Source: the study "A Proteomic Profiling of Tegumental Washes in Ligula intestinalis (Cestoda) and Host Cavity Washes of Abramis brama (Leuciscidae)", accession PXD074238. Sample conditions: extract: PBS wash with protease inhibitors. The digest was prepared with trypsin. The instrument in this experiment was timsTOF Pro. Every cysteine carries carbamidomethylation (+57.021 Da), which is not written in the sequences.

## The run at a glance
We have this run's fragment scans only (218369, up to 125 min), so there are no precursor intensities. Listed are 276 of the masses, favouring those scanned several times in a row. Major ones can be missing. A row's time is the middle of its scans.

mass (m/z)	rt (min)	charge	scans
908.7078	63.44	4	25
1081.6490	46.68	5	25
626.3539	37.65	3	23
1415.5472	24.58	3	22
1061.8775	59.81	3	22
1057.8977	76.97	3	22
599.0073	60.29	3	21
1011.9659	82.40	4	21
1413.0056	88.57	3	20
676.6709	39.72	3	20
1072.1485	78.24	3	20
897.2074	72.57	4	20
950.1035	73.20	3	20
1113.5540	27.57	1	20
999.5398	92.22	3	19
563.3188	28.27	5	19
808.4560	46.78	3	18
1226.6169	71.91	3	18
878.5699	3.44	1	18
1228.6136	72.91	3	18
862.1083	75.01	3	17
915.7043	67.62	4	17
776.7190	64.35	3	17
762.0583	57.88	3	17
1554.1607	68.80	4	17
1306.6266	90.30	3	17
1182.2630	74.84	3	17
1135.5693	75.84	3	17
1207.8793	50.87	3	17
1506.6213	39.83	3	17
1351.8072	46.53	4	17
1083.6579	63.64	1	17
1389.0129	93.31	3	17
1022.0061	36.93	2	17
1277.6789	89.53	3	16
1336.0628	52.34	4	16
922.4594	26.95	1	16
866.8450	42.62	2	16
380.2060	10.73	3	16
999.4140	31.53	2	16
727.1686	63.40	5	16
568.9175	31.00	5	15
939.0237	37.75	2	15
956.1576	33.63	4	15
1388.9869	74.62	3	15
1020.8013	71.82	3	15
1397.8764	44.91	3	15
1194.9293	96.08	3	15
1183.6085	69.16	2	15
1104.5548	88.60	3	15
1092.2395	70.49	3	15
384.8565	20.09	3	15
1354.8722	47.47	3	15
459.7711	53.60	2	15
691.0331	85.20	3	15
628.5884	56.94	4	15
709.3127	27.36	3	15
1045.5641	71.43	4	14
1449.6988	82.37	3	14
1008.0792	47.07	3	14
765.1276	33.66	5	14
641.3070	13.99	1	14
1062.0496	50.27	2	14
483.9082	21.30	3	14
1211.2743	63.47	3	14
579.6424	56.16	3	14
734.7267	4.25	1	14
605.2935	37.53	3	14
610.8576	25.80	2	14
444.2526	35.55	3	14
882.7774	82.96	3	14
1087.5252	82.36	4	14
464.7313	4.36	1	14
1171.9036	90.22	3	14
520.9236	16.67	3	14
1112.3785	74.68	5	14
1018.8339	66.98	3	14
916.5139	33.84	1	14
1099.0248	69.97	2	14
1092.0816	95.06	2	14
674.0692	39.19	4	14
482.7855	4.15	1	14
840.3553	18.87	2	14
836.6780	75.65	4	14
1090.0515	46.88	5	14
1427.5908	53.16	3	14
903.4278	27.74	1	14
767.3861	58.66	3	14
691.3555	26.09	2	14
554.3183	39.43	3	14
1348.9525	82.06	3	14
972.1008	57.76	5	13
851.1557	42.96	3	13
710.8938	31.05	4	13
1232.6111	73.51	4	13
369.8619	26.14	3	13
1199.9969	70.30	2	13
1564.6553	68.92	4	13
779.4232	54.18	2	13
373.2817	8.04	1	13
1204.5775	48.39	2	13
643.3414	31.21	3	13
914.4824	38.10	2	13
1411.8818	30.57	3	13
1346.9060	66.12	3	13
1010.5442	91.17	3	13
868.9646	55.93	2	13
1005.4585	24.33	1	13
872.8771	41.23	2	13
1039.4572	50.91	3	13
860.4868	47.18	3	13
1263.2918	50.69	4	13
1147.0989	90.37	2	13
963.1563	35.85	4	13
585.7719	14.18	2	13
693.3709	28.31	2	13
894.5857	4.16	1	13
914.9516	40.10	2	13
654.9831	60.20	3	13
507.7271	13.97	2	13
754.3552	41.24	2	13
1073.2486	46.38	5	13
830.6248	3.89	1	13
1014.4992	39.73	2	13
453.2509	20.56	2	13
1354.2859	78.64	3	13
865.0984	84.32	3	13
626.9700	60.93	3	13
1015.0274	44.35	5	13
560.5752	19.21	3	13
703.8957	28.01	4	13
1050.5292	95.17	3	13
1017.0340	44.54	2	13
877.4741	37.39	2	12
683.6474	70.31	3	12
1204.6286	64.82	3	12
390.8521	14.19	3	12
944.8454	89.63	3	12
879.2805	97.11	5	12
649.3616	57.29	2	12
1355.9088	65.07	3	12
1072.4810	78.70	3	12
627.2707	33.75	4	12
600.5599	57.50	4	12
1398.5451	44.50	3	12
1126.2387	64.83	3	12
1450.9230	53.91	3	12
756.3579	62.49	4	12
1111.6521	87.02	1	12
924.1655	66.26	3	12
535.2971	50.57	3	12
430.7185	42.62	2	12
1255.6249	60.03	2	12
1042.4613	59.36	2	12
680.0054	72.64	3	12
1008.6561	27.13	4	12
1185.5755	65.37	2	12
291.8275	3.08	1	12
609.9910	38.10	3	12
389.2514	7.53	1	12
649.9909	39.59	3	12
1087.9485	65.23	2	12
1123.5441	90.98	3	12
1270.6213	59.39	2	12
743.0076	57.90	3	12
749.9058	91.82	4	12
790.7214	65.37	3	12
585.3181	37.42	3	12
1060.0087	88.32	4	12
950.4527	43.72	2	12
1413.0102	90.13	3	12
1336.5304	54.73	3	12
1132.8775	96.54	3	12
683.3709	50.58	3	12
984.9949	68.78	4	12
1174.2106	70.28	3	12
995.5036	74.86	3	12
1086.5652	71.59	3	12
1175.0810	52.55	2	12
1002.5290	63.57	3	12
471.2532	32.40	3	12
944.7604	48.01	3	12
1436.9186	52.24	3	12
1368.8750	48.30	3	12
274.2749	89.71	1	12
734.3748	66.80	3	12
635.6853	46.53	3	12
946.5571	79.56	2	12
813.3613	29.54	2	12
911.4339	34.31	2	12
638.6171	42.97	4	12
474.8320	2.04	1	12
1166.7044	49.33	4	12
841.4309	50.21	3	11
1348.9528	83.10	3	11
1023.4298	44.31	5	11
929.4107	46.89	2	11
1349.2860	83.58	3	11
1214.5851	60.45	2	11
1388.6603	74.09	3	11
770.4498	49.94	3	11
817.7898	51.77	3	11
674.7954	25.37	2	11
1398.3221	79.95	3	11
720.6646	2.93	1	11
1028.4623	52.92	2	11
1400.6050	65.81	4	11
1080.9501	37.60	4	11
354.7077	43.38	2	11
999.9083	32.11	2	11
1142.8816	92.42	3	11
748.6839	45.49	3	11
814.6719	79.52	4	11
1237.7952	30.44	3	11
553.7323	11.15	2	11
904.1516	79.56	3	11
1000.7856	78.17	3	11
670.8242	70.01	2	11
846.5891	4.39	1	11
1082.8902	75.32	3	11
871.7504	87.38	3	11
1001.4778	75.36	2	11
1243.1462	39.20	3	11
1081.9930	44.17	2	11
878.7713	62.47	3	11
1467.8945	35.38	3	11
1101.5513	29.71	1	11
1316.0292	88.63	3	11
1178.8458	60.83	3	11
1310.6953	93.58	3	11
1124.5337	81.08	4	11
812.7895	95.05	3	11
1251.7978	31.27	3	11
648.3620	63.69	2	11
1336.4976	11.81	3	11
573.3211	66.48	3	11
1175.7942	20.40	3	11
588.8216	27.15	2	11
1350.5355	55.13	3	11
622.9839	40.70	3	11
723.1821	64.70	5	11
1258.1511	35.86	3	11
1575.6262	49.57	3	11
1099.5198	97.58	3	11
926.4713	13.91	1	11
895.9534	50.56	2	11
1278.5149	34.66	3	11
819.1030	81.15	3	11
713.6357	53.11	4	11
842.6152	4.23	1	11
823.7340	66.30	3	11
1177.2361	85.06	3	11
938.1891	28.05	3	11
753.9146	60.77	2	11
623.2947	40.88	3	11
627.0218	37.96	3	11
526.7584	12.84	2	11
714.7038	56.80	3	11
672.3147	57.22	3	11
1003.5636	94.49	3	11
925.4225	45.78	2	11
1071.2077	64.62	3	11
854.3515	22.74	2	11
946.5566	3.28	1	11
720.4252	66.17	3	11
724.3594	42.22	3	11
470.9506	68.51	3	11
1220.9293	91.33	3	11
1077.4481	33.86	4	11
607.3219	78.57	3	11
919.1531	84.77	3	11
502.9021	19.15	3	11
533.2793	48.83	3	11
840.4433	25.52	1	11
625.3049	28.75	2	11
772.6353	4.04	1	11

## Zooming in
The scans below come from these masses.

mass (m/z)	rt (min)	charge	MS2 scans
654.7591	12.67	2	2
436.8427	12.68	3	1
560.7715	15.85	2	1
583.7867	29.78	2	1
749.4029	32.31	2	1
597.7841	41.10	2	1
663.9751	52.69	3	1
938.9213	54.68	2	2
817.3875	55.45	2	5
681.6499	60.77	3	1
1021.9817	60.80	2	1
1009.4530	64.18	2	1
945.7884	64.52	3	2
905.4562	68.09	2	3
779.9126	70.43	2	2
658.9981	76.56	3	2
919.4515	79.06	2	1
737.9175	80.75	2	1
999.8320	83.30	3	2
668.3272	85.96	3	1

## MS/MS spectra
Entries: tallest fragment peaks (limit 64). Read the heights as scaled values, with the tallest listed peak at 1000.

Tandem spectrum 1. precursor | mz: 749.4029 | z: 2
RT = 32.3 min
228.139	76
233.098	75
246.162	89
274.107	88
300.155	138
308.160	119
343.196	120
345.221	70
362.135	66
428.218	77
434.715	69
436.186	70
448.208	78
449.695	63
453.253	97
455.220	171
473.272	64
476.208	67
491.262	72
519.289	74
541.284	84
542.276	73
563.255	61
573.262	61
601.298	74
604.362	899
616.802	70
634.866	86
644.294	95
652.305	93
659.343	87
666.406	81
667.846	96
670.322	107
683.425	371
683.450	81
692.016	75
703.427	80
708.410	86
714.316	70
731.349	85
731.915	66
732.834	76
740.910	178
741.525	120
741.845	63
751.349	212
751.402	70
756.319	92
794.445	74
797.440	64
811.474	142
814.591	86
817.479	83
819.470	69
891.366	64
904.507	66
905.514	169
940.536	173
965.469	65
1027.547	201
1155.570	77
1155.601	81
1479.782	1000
Marked peaks: y3 +VAR 345.221, y4 +Q 473.272, y6 +PL 683.425, y7 +Q 811.474, y9 +SE 1027.547, y10 +Q 1155.601, b3 +QTL 343.196, y7-NH3 794.445
Ranked matches: {"QTLQSEQPLQVAR": 0.90}

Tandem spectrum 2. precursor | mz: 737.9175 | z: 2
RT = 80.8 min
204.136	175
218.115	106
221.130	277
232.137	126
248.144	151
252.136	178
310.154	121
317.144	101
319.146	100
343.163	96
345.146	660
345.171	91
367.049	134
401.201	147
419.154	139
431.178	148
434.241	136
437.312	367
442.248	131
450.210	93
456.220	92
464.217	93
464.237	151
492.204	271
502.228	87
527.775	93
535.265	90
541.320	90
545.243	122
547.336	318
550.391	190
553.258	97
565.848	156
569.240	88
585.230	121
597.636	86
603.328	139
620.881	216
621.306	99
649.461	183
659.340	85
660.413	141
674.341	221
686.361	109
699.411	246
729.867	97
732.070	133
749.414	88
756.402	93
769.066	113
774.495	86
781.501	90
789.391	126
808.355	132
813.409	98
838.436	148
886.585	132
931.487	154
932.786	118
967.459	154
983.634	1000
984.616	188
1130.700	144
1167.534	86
Marked peaks: y2 +GK 204.136, y4 +VM 434.241, y5 +I 547.336, y6 +L 660.413, y8 +LL 886.585, y9 +P 983.634, y10 +F 1130.700, y10++ 565.848, b3 +TDQ 345.146, b4 +F 492.204, a3 317.144, a4 464.217, int(PLLL) 437.312, int(PLLLIV) 649.461
Ranked matches: {"TDQFPLLLIVMGK": 0.99}

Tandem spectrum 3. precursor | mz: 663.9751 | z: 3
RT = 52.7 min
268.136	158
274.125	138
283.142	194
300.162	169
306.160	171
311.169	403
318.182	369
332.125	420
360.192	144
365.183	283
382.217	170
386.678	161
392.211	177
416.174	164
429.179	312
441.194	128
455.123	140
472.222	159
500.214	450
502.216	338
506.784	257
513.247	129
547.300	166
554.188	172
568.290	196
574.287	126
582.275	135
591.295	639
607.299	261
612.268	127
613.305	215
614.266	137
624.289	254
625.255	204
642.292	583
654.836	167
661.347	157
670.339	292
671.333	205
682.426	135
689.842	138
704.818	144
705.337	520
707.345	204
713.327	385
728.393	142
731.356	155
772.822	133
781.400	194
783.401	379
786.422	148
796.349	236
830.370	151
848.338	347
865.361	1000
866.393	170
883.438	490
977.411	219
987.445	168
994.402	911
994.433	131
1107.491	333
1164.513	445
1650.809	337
Marked peaks: y4 318.182, y6 +CL 591.295, y7 +N 705.337, y8 +C 865.361, y9 +E 994.402, y10 +L 1107.491, y11 +G 1164.513, b3 +VNP 311.169, b5 +AM 513.247, b6 +E 642.292, b7 +A 713.327, b9 +LG 883.438, y8-NH3 848.338, y15-NH3++ 796.349, b4-NH3 365.183, b6-H2O 624.289, b6-NH3 625.255, b9-NH3 866.393, int(NPA) 283.142, int(AME) 332.125, int(PAME) 429.179, int(PAMEA) 500.214, int(PAMEAL) 613.305
Ranked matches: {"VNPAMEALGLECNCLGGGK": 0.99}

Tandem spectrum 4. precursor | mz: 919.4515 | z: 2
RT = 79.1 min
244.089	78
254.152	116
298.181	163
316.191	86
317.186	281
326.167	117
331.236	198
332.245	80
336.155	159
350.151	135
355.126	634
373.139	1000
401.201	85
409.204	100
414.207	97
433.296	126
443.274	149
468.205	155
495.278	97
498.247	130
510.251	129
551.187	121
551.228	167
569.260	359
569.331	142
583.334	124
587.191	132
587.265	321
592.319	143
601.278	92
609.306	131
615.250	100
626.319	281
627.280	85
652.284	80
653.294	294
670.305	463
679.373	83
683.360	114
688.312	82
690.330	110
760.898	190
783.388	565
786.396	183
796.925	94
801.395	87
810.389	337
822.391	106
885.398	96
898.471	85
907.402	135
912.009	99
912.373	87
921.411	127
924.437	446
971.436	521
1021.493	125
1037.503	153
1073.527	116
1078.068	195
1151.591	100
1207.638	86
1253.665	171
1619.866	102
Marked peaks: y3 +AIK 331.236, y5 +CT 592.319, y7 +SM 810.389, y8 +N 924.437, y9 +L 1037.503, y11++ +TL 626.319, b3 +(+27.99)-GTG 244.089, b4 +E 373.139, b6 +LT 587.265, b7 +T 688.312, b8 +L 801.395, y8-NH3 907.402, y9-H2O++ 510.251, b4-H2O 355.126, b5-H2O 468.205, b6-H2O 569.260, b7-H2O 670.305, b8-H2O 783.388, int(TGEL) 401.201
Ranked matches: {"(+27.99)-GTGELTTLLNSMCTAIK": 0.85}

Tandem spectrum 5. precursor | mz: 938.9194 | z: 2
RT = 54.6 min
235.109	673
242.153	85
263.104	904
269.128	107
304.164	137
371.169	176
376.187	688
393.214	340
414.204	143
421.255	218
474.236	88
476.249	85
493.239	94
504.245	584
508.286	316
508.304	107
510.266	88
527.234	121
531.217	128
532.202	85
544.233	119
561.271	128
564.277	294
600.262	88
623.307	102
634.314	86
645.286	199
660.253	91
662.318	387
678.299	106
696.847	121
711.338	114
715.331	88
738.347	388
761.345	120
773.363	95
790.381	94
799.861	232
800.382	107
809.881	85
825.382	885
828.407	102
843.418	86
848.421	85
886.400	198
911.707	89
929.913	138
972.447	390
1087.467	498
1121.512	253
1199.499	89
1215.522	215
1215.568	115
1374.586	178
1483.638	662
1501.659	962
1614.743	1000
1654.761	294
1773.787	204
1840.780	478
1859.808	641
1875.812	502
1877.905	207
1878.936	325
Marked peaks: none made
Ranked matches: no peptide assigned

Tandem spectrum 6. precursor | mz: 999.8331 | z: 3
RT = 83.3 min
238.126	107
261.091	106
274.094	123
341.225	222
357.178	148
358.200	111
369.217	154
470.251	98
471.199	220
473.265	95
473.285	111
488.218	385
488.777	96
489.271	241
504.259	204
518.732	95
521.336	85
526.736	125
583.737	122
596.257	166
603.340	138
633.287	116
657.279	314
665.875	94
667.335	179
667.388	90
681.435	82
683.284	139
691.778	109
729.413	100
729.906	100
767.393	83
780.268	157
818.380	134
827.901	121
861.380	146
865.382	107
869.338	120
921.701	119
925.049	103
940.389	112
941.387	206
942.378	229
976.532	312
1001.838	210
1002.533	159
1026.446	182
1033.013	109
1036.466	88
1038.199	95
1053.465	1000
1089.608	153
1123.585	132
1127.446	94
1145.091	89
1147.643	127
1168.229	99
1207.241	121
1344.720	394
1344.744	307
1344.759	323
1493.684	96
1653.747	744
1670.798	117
Marked peaks: y4 504.259, y5 +Y 667.335, y8 +PIV 976.532, y8++ 488.777, y9 +I 1089.608, y12 +PTG 1344.744, y13++ +L 729.413, b5 596.257, b6 +S 683.284, b8 +DA 869.338, b9 +A 940.389, b10 +I 1053.465, b12++ +ME 657.279, b15 +LNL 1653.747, y3-NH3 358.200, b15-H2O++ 818.380, int(ELN) 357.178, int(MELN) 488.218
Ranked matches: {"HLES(-18.01)M(+15.99)SDAAIMELNLPTGIPIVYELDK": 0.10, "HLE(-18.01)SM(+15.99)SDAAIMELNLPTGIPIVYELDK": 0.10, "HLESM(+15.99)SD(-18.01)AAIMELNLPTGIPIVYELDK": 0.10, "HLESM(+15.99)S(-18.01)DAAIMELNLPTGIPIVYELDK": 0.05}
The fragments leave the site open.

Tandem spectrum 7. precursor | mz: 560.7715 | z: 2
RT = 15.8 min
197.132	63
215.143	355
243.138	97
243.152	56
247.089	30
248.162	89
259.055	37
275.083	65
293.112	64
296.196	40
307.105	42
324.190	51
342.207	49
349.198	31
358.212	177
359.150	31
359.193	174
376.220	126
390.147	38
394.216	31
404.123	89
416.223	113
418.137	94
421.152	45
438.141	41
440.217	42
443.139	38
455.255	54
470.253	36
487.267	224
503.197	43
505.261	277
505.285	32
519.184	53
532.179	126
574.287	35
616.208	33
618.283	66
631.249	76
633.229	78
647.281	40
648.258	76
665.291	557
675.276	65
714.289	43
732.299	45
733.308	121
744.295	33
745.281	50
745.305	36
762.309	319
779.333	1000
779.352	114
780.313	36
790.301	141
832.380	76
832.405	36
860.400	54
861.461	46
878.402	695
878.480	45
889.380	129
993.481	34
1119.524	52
Marked peaks: y2 +TK 248.162, y3 +Q 376.220, y4 +E 505.261, y5 +C 665.291, y6 +N 779.333, y7 +V 878.402, b2 +EL 243.138, b3 +V 342.207, b6 +NCE 745.305, y3-H2O 358.212, y3-NH3 359.193, y5-H2O 647.281, y5-NH3 648.258, y6-NH3 762.309, y7-H2O 860.400, b3-H2O 324.190, a2 215.143, int(NCE) 404.123, int(CEQ) 418.137, int(CEQT) 519.184, int(NCEQ) 532.179
Ranked matches: {"ELVNCEQTK": 0.99}

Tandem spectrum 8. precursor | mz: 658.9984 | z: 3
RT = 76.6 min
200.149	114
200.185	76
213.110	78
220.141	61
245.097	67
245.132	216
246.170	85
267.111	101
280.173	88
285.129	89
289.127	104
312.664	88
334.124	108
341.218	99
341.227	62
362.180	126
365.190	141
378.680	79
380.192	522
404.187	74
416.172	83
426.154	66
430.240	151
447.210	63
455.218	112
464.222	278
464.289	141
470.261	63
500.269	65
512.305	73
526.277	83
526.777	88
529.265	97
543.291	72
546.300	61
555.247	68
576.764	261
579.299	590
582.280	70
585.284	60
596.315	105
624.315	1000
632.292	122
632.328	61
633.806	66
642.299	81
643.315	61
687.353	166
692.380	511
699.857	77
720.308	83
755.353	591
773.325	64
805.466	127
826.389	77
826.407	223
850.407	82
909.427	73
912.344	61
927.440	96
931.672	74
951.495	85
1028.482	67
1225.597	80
Marked peaks: y5 579.299, y6 +I 692.380, y7 +I 805.466, b2 +HE 267.111, b3 +L 380.192, b5 +PF 624.315, b5++ 312.664, b6 +M 755.353, b7 +A 826.389, b8 +T 927.440, b8++ 464.222, b3-H2O 362.180, b8-H2O 909.427, b8-H2O++ 455.218, b10-H2O++ 576.764, a5 596.315, int(IM) 245.132, int(MAM) 334.124, int(NII) 341.218, int(IMAM) 447.210, int(ENII) 470.261
Ranked matches: {"HELPFMATENIIMAMVK": 0.99}

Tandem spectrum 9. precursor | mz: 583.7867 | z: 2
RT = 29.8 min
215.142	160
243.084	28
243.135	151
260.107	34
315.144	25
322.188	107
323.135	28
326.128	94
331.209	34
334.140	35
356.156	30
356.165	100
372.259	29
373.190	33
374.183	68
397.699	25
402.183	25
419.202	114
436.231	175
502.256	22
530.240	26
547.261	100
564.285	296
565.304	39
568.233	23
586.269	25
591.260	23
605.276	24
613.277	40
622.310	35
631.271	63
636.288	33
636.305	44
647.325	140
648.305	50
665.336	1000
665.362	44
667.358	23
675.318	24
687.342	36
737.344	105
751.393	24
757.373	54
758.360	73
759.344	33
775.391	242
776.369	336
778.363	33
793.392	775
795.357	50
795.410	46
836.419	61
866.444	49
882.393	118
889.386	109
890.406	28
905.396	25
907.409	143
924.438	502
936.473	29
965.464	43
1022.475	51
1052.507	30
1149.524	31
Marked peaks: y2 +FR 322.188, y3 +N 436.231, y4 +Q 564.285, y5 +T 665.336, y6 +Q 793.392, y7 +M 924.438, b2 +EL 243.135, y3-NH3 419.202, y4-NH3 547.261, y5-H2O 647.325, y5-NH3 648.305, y6-H2O 775.391, y6-NH3 776.369, y7-NH3 907.409, b3-H2O 356.165, a2 215.142, int(MQ) 260.107, int(LMQ) 373.190
Ranked matches: {"ELMQTQNFR": 0.99}

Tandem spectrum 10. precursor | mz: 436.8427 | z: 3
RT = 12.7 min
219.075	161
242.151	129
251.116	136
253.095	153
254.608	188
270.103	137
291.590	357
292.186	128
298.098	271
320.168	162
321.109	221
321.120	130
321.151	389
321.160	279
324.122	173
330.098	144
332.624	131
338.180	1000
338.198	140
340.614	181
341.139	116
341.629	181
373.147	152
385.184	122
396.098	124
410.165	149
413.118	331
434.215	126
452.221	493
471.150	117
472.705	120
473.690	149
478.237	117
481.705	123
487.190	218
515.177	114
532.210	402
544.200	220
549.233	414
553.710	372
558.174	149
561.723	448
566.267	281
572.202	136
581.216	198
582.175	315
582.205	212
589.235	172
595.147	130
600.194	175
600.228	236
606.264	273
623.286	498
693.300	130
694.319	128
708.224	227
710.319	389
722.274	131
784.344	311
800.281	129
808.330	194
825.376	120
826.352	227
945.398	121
Marked peaks: y2 +YR 338.180, y3 +N 452.221, y4 +N 566.267, y5 +G 623.286, y6 +S 710.319, y8++ +HD 481.705, y9++ +C 561.723, y2-H2O 320.168, y3-H2O 434.215, y5-NH3 606.264, y6-NH3 693.300, y8-H2O++ 472.705, int(SGNN) 373.147
Ranked matches: {"WCHDSGNNYR": 0.99}

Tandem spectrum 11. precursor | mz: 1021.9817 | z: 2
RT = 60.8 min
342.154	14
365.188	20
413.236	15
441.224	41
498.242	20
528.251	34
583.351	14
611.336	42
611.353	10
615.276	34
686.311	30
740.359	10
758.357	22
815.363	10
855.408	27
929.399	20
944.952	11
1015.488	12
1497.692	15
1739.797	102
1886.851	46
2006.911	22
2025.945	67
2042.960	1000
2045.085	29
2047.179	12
Marked peaks: y3 +MSK 365.188, y4 +Y 528.251, y5 +S 615.276, y6 +A 686.311, y7 +E 815.363, y8 +N 929.399, y15 1739.797, y16 +F 1886.851, b4 441.224, b5 +G 498.242, b6 +I 611.336, b7 +E 740.359, b14++ 758.357, b14-H2O 1497.692, precursor 2042.960, int(FHG) 342.154
Ranked matches: {"GVFHGIENFINEASYMSK": 0.99}

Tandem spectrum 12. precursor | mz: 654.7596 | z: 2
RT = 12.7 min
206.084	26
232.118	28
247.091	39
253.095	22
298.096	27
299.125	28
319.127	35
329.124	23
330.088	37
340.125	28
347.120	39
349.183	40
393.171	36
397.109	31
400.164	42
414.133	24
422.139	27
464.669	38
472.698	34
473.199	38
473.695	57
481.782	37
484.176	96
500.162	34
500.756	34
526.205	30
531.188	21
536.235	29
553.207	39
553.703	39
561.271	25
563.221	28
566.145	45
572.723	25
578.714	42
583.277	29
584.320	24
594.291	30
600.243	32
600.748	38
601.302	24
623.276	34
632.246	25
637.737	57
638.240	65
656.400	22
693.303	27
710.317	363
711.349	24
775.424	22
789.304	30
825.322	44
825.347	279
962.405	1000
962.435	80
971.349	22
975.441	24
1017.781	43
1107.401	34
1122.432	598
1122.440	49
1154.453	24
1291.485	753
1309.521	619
Marked peaks: y6 710.317, y7 +D 825.347, y8 +H 962.405, y9 +C 1122.440, b2 +WC 347.120, b3 +H 484.176, b8 971.349, y6-NH3 693.303, y8-H2O++ 472.698, y8-NH3++ 473.199, y9-NH3++ 553.207, a2 319.127, int(HDS) 340.125
Ranked matches: {"WCHDSGNNYR": 0.99}

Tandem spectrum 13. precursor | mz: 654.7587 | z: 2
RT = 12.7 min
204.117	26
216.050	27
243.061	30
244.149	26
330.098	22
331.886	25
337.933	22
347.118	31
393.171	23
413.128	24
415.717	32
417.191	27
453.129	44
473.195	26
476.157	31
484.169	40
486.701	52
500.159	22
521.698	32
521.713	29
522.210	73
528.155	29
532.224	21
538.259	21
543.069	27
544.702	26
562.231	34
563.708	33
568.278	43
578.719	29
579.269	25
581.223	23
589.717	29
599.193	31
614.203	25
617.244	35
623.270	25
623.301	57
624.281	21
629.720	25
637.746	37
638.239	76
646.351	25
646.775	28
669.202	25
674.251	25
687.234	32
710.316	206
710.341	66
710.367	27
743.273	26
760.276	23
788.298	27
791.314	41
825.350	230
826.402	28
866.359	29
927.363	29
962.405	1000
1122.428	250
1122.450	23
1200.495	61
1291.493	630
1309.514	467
Same precursor as scan 12 and at about the same time. Shared peaks include that scan's b2, b3, y6, y7, y8 and y9.
Marked peaks: y5 623.301, y6 +S 710.316, y7 +D 825.350, y8 +H 962.405, y9 +C 1122.428, b2 +WC 347.118, b3 +H 484.169, b4 +D 599.193, y8-NH3++ 473.195
Ranked matches: {"WCHDSGNNYR": 0.99}

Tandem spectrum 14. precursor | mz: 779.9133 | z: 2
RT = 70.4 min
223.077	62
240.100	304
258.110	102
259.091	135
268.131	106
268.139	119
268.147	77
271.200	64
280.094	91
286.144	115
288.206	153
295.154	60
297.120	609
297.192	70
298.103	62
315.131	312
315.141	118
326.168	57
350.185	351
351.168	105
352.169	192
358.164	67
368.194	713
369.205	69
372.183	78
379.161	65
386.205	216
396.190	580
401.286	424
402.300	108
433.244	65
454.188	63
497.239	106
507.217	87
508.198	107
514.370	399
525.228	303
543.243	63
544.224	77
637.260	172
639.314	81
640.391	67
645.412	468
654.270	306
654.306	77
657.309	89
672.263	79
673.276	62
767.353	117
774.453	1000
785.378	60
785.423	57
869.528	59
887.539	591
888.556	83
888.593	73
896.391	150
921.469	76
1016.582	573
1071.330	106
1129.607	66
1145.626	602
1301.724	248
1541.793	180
Marked peaks: y5 645.412, y6 +E 774.453, y7 +L 887.539, y8 +E 1016.582, y11 +EGV 1301.724, b2 +(+42.01)-SQ 258.110, b5 +EGV 543.243, b7 +EL 785.378, y7-H2O 869.528, b2-H2O 240.100, b5-H2O 525.228, b6-H2O 654.270, b7-H2O 767.353, b8-H2O 896.391, int(QEG-H2O) 297.120, int(QEG) 315.131
Ranked matches: {"(+42.01)-SQEGVELEKSVRR": 0.30}

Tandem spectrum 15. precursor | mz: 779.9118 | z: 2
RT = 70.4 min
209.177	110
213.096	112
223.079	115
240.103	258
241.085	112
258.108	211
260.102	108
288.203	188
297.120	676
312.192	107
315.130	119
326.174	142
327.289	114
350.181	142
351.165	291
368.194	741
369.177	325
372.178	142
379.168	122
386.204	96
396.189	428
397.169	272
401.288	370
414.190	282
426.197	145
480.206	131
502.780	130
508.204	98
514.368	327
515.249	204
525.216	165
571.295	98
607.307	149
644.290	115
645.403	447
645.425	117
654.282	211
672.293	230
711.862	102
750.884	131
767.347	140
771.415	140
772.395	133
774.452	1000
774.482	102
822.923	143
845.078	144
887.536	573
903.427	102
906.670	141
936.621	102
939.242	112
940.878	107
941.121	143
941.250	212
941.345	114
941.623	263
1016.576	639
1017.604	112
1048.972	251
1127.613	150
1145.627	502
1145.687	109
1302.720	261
Marked peaks: y5 645.425, y6 +E 774.452, y7 +L 887.536, y8 +E 1016.576, b2 +(+42.01)-SQ 258.108, b6 672.293, b2-NH3 241.085, b6-H2O 654.282, b7-H2O 767.347, a6 644.290, int(QEG-H2O) 297.120, int(QEG) 315.130, int(ELE) 372.178
Ranked matches: {"(+42.01)-SQEGVELEKSVRR": 0.90}

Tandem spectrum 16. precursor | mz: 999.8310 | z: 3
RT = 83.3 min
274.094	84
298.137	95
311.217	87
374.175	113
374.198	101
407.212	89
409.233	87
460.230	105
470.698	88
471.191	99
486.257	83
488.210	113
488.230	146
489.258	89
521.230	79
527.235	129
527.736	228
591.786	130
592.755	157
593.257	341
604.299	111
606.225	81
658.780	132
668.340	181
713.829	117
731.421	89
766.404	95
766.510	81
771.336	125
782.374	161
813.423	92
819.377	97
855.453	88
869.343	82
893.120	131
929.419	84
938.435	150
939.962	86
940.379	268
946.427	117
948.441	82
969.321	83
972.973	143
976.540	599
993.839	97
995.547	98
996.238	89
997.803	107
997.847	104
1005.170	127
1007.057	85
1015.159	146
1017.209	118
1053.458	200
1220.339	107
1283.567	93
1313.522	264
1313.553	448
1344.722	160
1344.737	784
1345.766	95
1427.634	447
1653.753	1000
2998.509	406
Marked peaks: y6 766.404, y8 +PI 976.540, y12 1344.737, b8 869.343, b9 +A 940.379, b9++ 470.698, b10 +I 1053.458, b10++ 527.235, b11++ +M 592.755, b12 +E 1313.553, b13++ +L 713.829, b15 +NL 1653.753, y4-H2O 486.257, b18-NH3++ 946.427, precursor-H2O+++ 993.839, int(IME) 374.175
Ranked matches: {"HLESM(+15.99)SD(-18.01)AAIMELNLPTGIPIVYELDK": 0.15, "HLESM(+15.99)S(-18.01)DAAIMELNLPTGIPIVYELDK": 0.10, "HLES(-18.01)M(+15.99)SDAAIMELNLPTGIPIVYELDK": 0.05, "HLE(-18.01)SM(+15.99)SDAAIMELNLPTGIPIVYELDK": 0.05}
The fragments leave the site open.

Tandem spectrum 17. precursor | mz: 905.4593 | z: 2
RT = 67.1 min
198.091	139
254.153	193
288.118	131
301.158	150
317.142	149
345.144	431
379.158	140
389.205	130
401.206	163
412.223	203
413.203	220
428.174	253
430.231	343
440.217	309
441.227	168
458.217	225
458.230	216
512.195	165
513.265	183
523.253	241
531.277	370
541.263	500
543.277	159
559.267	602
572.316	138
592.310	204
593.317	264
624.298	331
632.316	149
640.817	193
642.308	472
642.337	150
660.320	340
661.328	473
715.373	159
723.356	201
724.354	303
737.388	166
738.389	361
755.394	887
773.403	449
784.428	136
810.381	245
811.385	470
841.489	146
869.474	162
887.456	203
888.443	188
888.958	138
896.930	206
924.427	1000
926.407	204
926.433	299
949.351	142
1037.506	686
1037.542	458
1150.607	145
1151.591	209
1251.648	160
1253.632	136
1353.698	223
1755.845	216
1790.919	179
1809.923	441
Against scan 4, the neutral mass is about 27.98 Da lighter. Recurring here: scan 4's y5, y7, y8 and y9. Moved by the same mass: scan 4's b6 to 559.267, b7 to 660.320, b8 to 773.403.
Marked peaks: y5 592.310, y6 +M 723.356, y7 +S 810.381, y8 +N 924.427, y9 +L 1037.506, y10 +L 1150.607, y11 +T 1251.648, b4 345.144, b5 +L 458.230, b6 +T 559.267, b7 +T 660.320, b8 +L 773.403, b3-H2O 198.091, b5-H2O 440.217, b6-H2O 541.263, b7-H2O 642.308, b8-H2O 755.394, a5 430.231, a6 531.277, precursor-NH3++ 896.930, int(TGE) 288.118, int(TGEL) 401.206
Ranked matches: {"GTGELTTLLNSMCTAIK": 0.99}

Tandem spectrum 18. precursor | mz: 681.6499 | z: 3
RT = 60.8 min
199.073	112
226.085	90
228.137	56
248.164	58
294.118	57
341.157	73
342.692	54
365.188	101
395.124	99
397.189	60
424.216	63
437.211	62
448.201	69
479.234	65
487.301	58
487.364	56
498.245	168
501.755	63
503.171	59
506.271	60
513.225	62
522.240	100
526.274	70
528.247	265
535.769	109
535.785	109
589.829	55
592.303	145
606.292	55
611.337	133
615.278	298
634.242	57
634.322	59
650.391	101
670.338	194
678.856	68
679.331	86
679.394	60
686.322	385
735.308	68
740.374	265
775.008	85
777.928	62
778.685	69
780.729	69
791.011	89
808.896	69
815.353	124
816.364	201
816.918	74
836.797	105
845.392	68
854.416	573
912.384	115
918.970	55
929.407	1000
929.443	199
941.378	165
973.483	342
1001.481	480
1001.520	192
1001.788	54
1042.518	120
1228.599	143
The same neutral mass as scan 11, in a different charge state and at about the same time. Recurring here: scan 11's b6, b7, y3, y4, y5, y6, y7 and y8.
Marked peaks: y3 +MSK 365.188, y4 +Y 528.247, y5 +S 615.278, y6 +A 686.322, y7 +E 815.353, y8 +N 929.407, b5 498.245, b6 +I 611.337, b7 +E 740.374, b8 +N 854.416, b9 +F 1001.481, b11 +IN 1228.599, b12++ +E 679.331, y8-NH3 912.384, y9-NH3++ 513.225, b11-NH3++ 606.292, b12-H2O++ 670.338, a9 973.483, int(HGIE) 437.211
Ranked matches: {"GVFHGIENFINEASYMSK": 0.90}

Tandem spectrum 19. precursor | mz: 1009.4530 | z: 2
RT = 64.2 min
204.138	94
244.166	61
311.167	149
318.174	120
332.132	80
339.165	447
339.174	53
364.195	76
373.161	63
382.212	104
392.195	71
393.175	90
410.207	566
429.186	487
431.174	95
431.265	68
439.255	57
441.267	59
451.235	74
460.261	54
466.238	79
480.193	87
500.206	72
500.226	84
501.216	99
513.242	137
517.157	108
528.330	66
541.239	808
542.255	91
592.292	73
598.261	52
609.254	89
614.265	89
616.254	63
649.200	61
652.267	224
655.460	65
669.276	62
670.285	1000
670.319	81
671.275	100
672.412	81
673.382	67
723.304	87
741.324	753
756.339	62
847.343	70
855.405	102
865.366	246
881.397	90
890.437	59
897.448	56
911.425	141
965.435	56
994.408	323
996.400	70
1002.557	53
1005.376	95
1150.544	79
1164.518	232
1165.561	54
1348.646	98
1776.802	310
Against scan 3, this peptide measures about 27.99 Da heavier. Shared peaks include scan 3's y4, y8, y9 and y11. Moved by the same mass: that scan's b3 to 339.165, b5 to 541.239, b6 to 670.285, b7 to 741.324, b9 to 911.425.
Marked peaks: y2 +GK 204.138, y4 +GG 318.174, y5 +L 431.265, y8 +CNC 865.366, y9 +E 994.408, y11 +GL 1164.518, y13 +AL 1348.646, y17 1776.802, b3 +(+27.99)-VNP 339.165, b4 +A 410.207, b5 +M 541.239, b6 +E 670.285, b7 +A 741.324, b9 +LG 911.425, b4-H2O 392.195, b4-NH3 393.175, b6-H2O 652.267, b7-H2O 723.304, a3 311.167, a4 382.212
Ranked matches: {"(+27.99)-VNPAMEALGLECNCLGGGK": 0.90}

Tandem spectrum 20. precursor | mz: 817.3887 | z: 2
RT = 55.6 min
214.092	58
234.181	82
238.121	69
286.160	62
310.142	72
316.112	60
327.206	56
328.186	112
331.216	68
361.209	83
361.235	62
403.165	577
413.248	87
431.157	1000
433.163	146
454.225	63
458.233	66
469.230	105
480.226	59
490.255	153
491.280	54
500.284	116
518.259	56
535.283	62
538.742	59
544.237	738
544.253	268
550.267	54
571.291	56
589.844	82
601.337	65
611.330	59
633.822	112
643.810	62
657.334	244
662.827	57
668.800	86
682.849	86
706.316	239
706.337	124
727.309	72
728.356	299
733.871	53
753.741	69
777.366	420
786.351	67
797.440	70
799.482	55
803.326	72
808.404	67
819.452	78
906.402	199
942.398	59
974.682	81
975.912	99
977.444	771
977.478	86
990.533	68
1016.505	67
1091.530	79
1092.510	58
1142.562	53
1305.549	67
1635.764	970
Marked peaks: none made
Ranked matches: no reliable match

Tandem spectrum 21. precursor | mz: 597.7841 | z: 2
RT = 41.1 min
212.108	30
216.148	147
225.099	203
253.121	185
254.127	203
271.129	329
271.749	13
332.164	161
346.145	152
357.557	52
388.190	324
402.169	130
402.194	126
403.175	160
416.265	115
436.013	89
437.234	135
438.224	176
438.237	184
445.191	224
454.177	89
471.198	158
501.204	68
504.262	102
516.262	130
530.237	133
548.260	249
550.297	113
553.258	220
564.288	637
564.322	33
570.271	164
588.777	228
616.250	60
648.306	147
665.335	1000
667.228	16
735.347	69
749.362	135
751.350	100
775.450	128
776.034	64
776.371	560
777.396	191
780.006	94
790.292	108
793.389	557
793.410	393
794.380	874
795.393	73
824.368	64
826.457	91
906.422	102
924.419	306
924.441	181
Against scan 9, the neutral mass is about 27.99 Da heavier. The peaks in common include that scan's y4, y5, y6 and y7. Moved by the same mass: that scan's b2 to 271.129.
Marked peaks: y4 564.288, y5 +T 665.335, y6 +Q 793.389, y7 +M 924.441, b2 +(+27.99)-EL 271.129, b3 +M 402.169, y5-NH3 648.306, y6-NH3 776.371, y6-H2O++ 388.190, y7-H2O 906.422, b2-H2O 253.121, precursor-H2O++ 588.777
Ranked matches: {"(+27.99)-ELMQTQNFR": 0.80}

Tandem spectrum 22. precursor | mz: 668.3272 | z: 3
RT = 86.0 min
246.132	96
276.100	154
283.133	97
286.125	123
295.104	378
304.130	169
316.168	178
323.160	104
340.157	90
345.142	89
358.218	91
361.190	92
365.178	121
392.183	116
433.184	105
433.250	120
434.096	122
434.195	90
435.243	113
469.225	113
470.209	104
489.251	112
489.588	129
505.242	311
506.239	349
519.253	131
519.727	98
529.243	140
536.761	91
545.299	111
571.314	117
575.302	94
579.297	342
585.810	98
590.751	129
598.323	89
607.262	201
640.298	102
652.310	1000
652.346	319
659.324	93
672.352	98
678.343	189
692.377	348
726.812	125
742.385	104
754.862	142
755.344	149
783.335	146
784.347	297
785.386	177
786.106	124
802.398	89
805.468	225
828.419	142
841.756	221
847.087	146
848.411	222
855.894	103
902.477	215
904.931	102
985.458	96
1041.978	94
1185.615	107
Relative to scan 8, the neutral mass is about 27.99 Da heavier. The peaks in common include that scan's y5, y6 and y7. Shifted by that mass: that scan's b2 to 295.104, b5 to 652.310, b6 to 783.335.
Marked peaks: y5 579.297, y6 +I 692.377, y7 +I 805.468, y10++ +TEN 575.302, b2 +(+27.99)-HE 295.104, b4 +LP 505.242, b5 +F 652.310, b6 +M 783.335, b6++ 392.183, y8-NH3 902.477, b10-H2O++ 590.751, int(IMA) 316.168, int(TEN) 345.142, int(IIM) 358.218, int(LPFM) 489.251
Ranked matches: {"(+27.99)-HELPFMATENIIMAMVK": 0.90}

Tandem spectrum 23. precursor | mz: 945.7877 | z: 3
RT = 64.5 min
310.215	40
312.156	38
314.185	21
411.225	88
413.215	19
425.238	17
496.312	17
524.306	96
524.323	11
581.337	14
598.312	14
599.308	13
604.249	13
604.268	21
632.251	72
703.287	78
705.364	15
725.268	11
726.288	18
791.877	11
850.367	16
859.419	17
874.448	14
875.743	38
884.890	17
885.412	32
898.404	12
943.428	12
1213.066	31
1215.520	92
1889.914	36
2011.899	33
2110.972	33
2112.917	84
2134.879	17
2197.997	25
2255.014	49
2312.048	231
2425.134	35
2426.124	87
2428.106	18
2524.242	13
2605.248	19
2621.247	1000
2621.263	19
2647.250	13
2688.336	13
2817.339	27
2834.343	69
Marked peaks: y13++ 791.877, y16 +QDW 2011.899, y17 +V 2110.972, y18 +S 2197.997, y19 +G 2255.014, y20 +G 2312.048, y21 +L 2425.134, y21++ 1213.066, y22 +V 2524.242, y23 +P 2621.263, b3 +DVP 312.156, b4 +V 411.225, b5 +L 524.306, b6 +G 581.337, b13++ 705.364, a5 496.312, int(PVL) 310.215, y21 isotope 2426.124
Ranked matches: {"DVPVLGGSVQDWRPGLFYGVDDQCR": 0.90}

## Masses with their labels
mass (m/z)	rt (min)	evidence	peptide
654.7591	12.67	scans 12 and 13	WCHDSGNNYR
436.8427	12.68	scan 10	WCHDSGNNYR
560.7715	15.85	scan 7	ELVNCEQTK
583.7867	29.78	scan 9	ELMQTQNFR
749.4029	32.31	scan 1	QTLQSEQPLQVAR
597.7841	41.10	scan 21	(+27.99)-ELMQTQNFR (uncertain)
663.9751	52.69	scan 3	VNPAMEALGLECNCLGGGK
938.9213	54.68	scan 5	not assigned
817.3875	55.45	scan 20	not assigned
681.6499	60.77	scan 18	GVFHGIENFINEASYMSK
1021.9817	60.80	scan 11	GVFHGIENFINEASYMSK
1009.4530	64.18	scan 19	(+27.99)-VNPAMEALGLECNCLGGGK
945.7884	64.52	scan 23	DVPVLGGSVQDWRPGLFYGVDDQCR
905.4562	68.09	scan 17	GTGELTTLLNSMCTAIK
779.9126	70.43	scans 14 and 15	(+42.01)-SQEGVELEKSVRR
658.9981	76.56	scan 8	HELPFMATENIIMAMVK
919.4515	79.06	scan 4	(+27.99)-GTGELTTLLNSMCTAIK
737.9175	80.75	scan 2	TDQFPLLLIVMGK
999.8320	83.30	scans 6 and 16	HLESM(+15.99)SD(-18.01)AAIMELNLPTGIPIVYELDK (only a guess)
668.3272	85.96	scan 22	(+27.99)-HELPFMATENIIMAMVK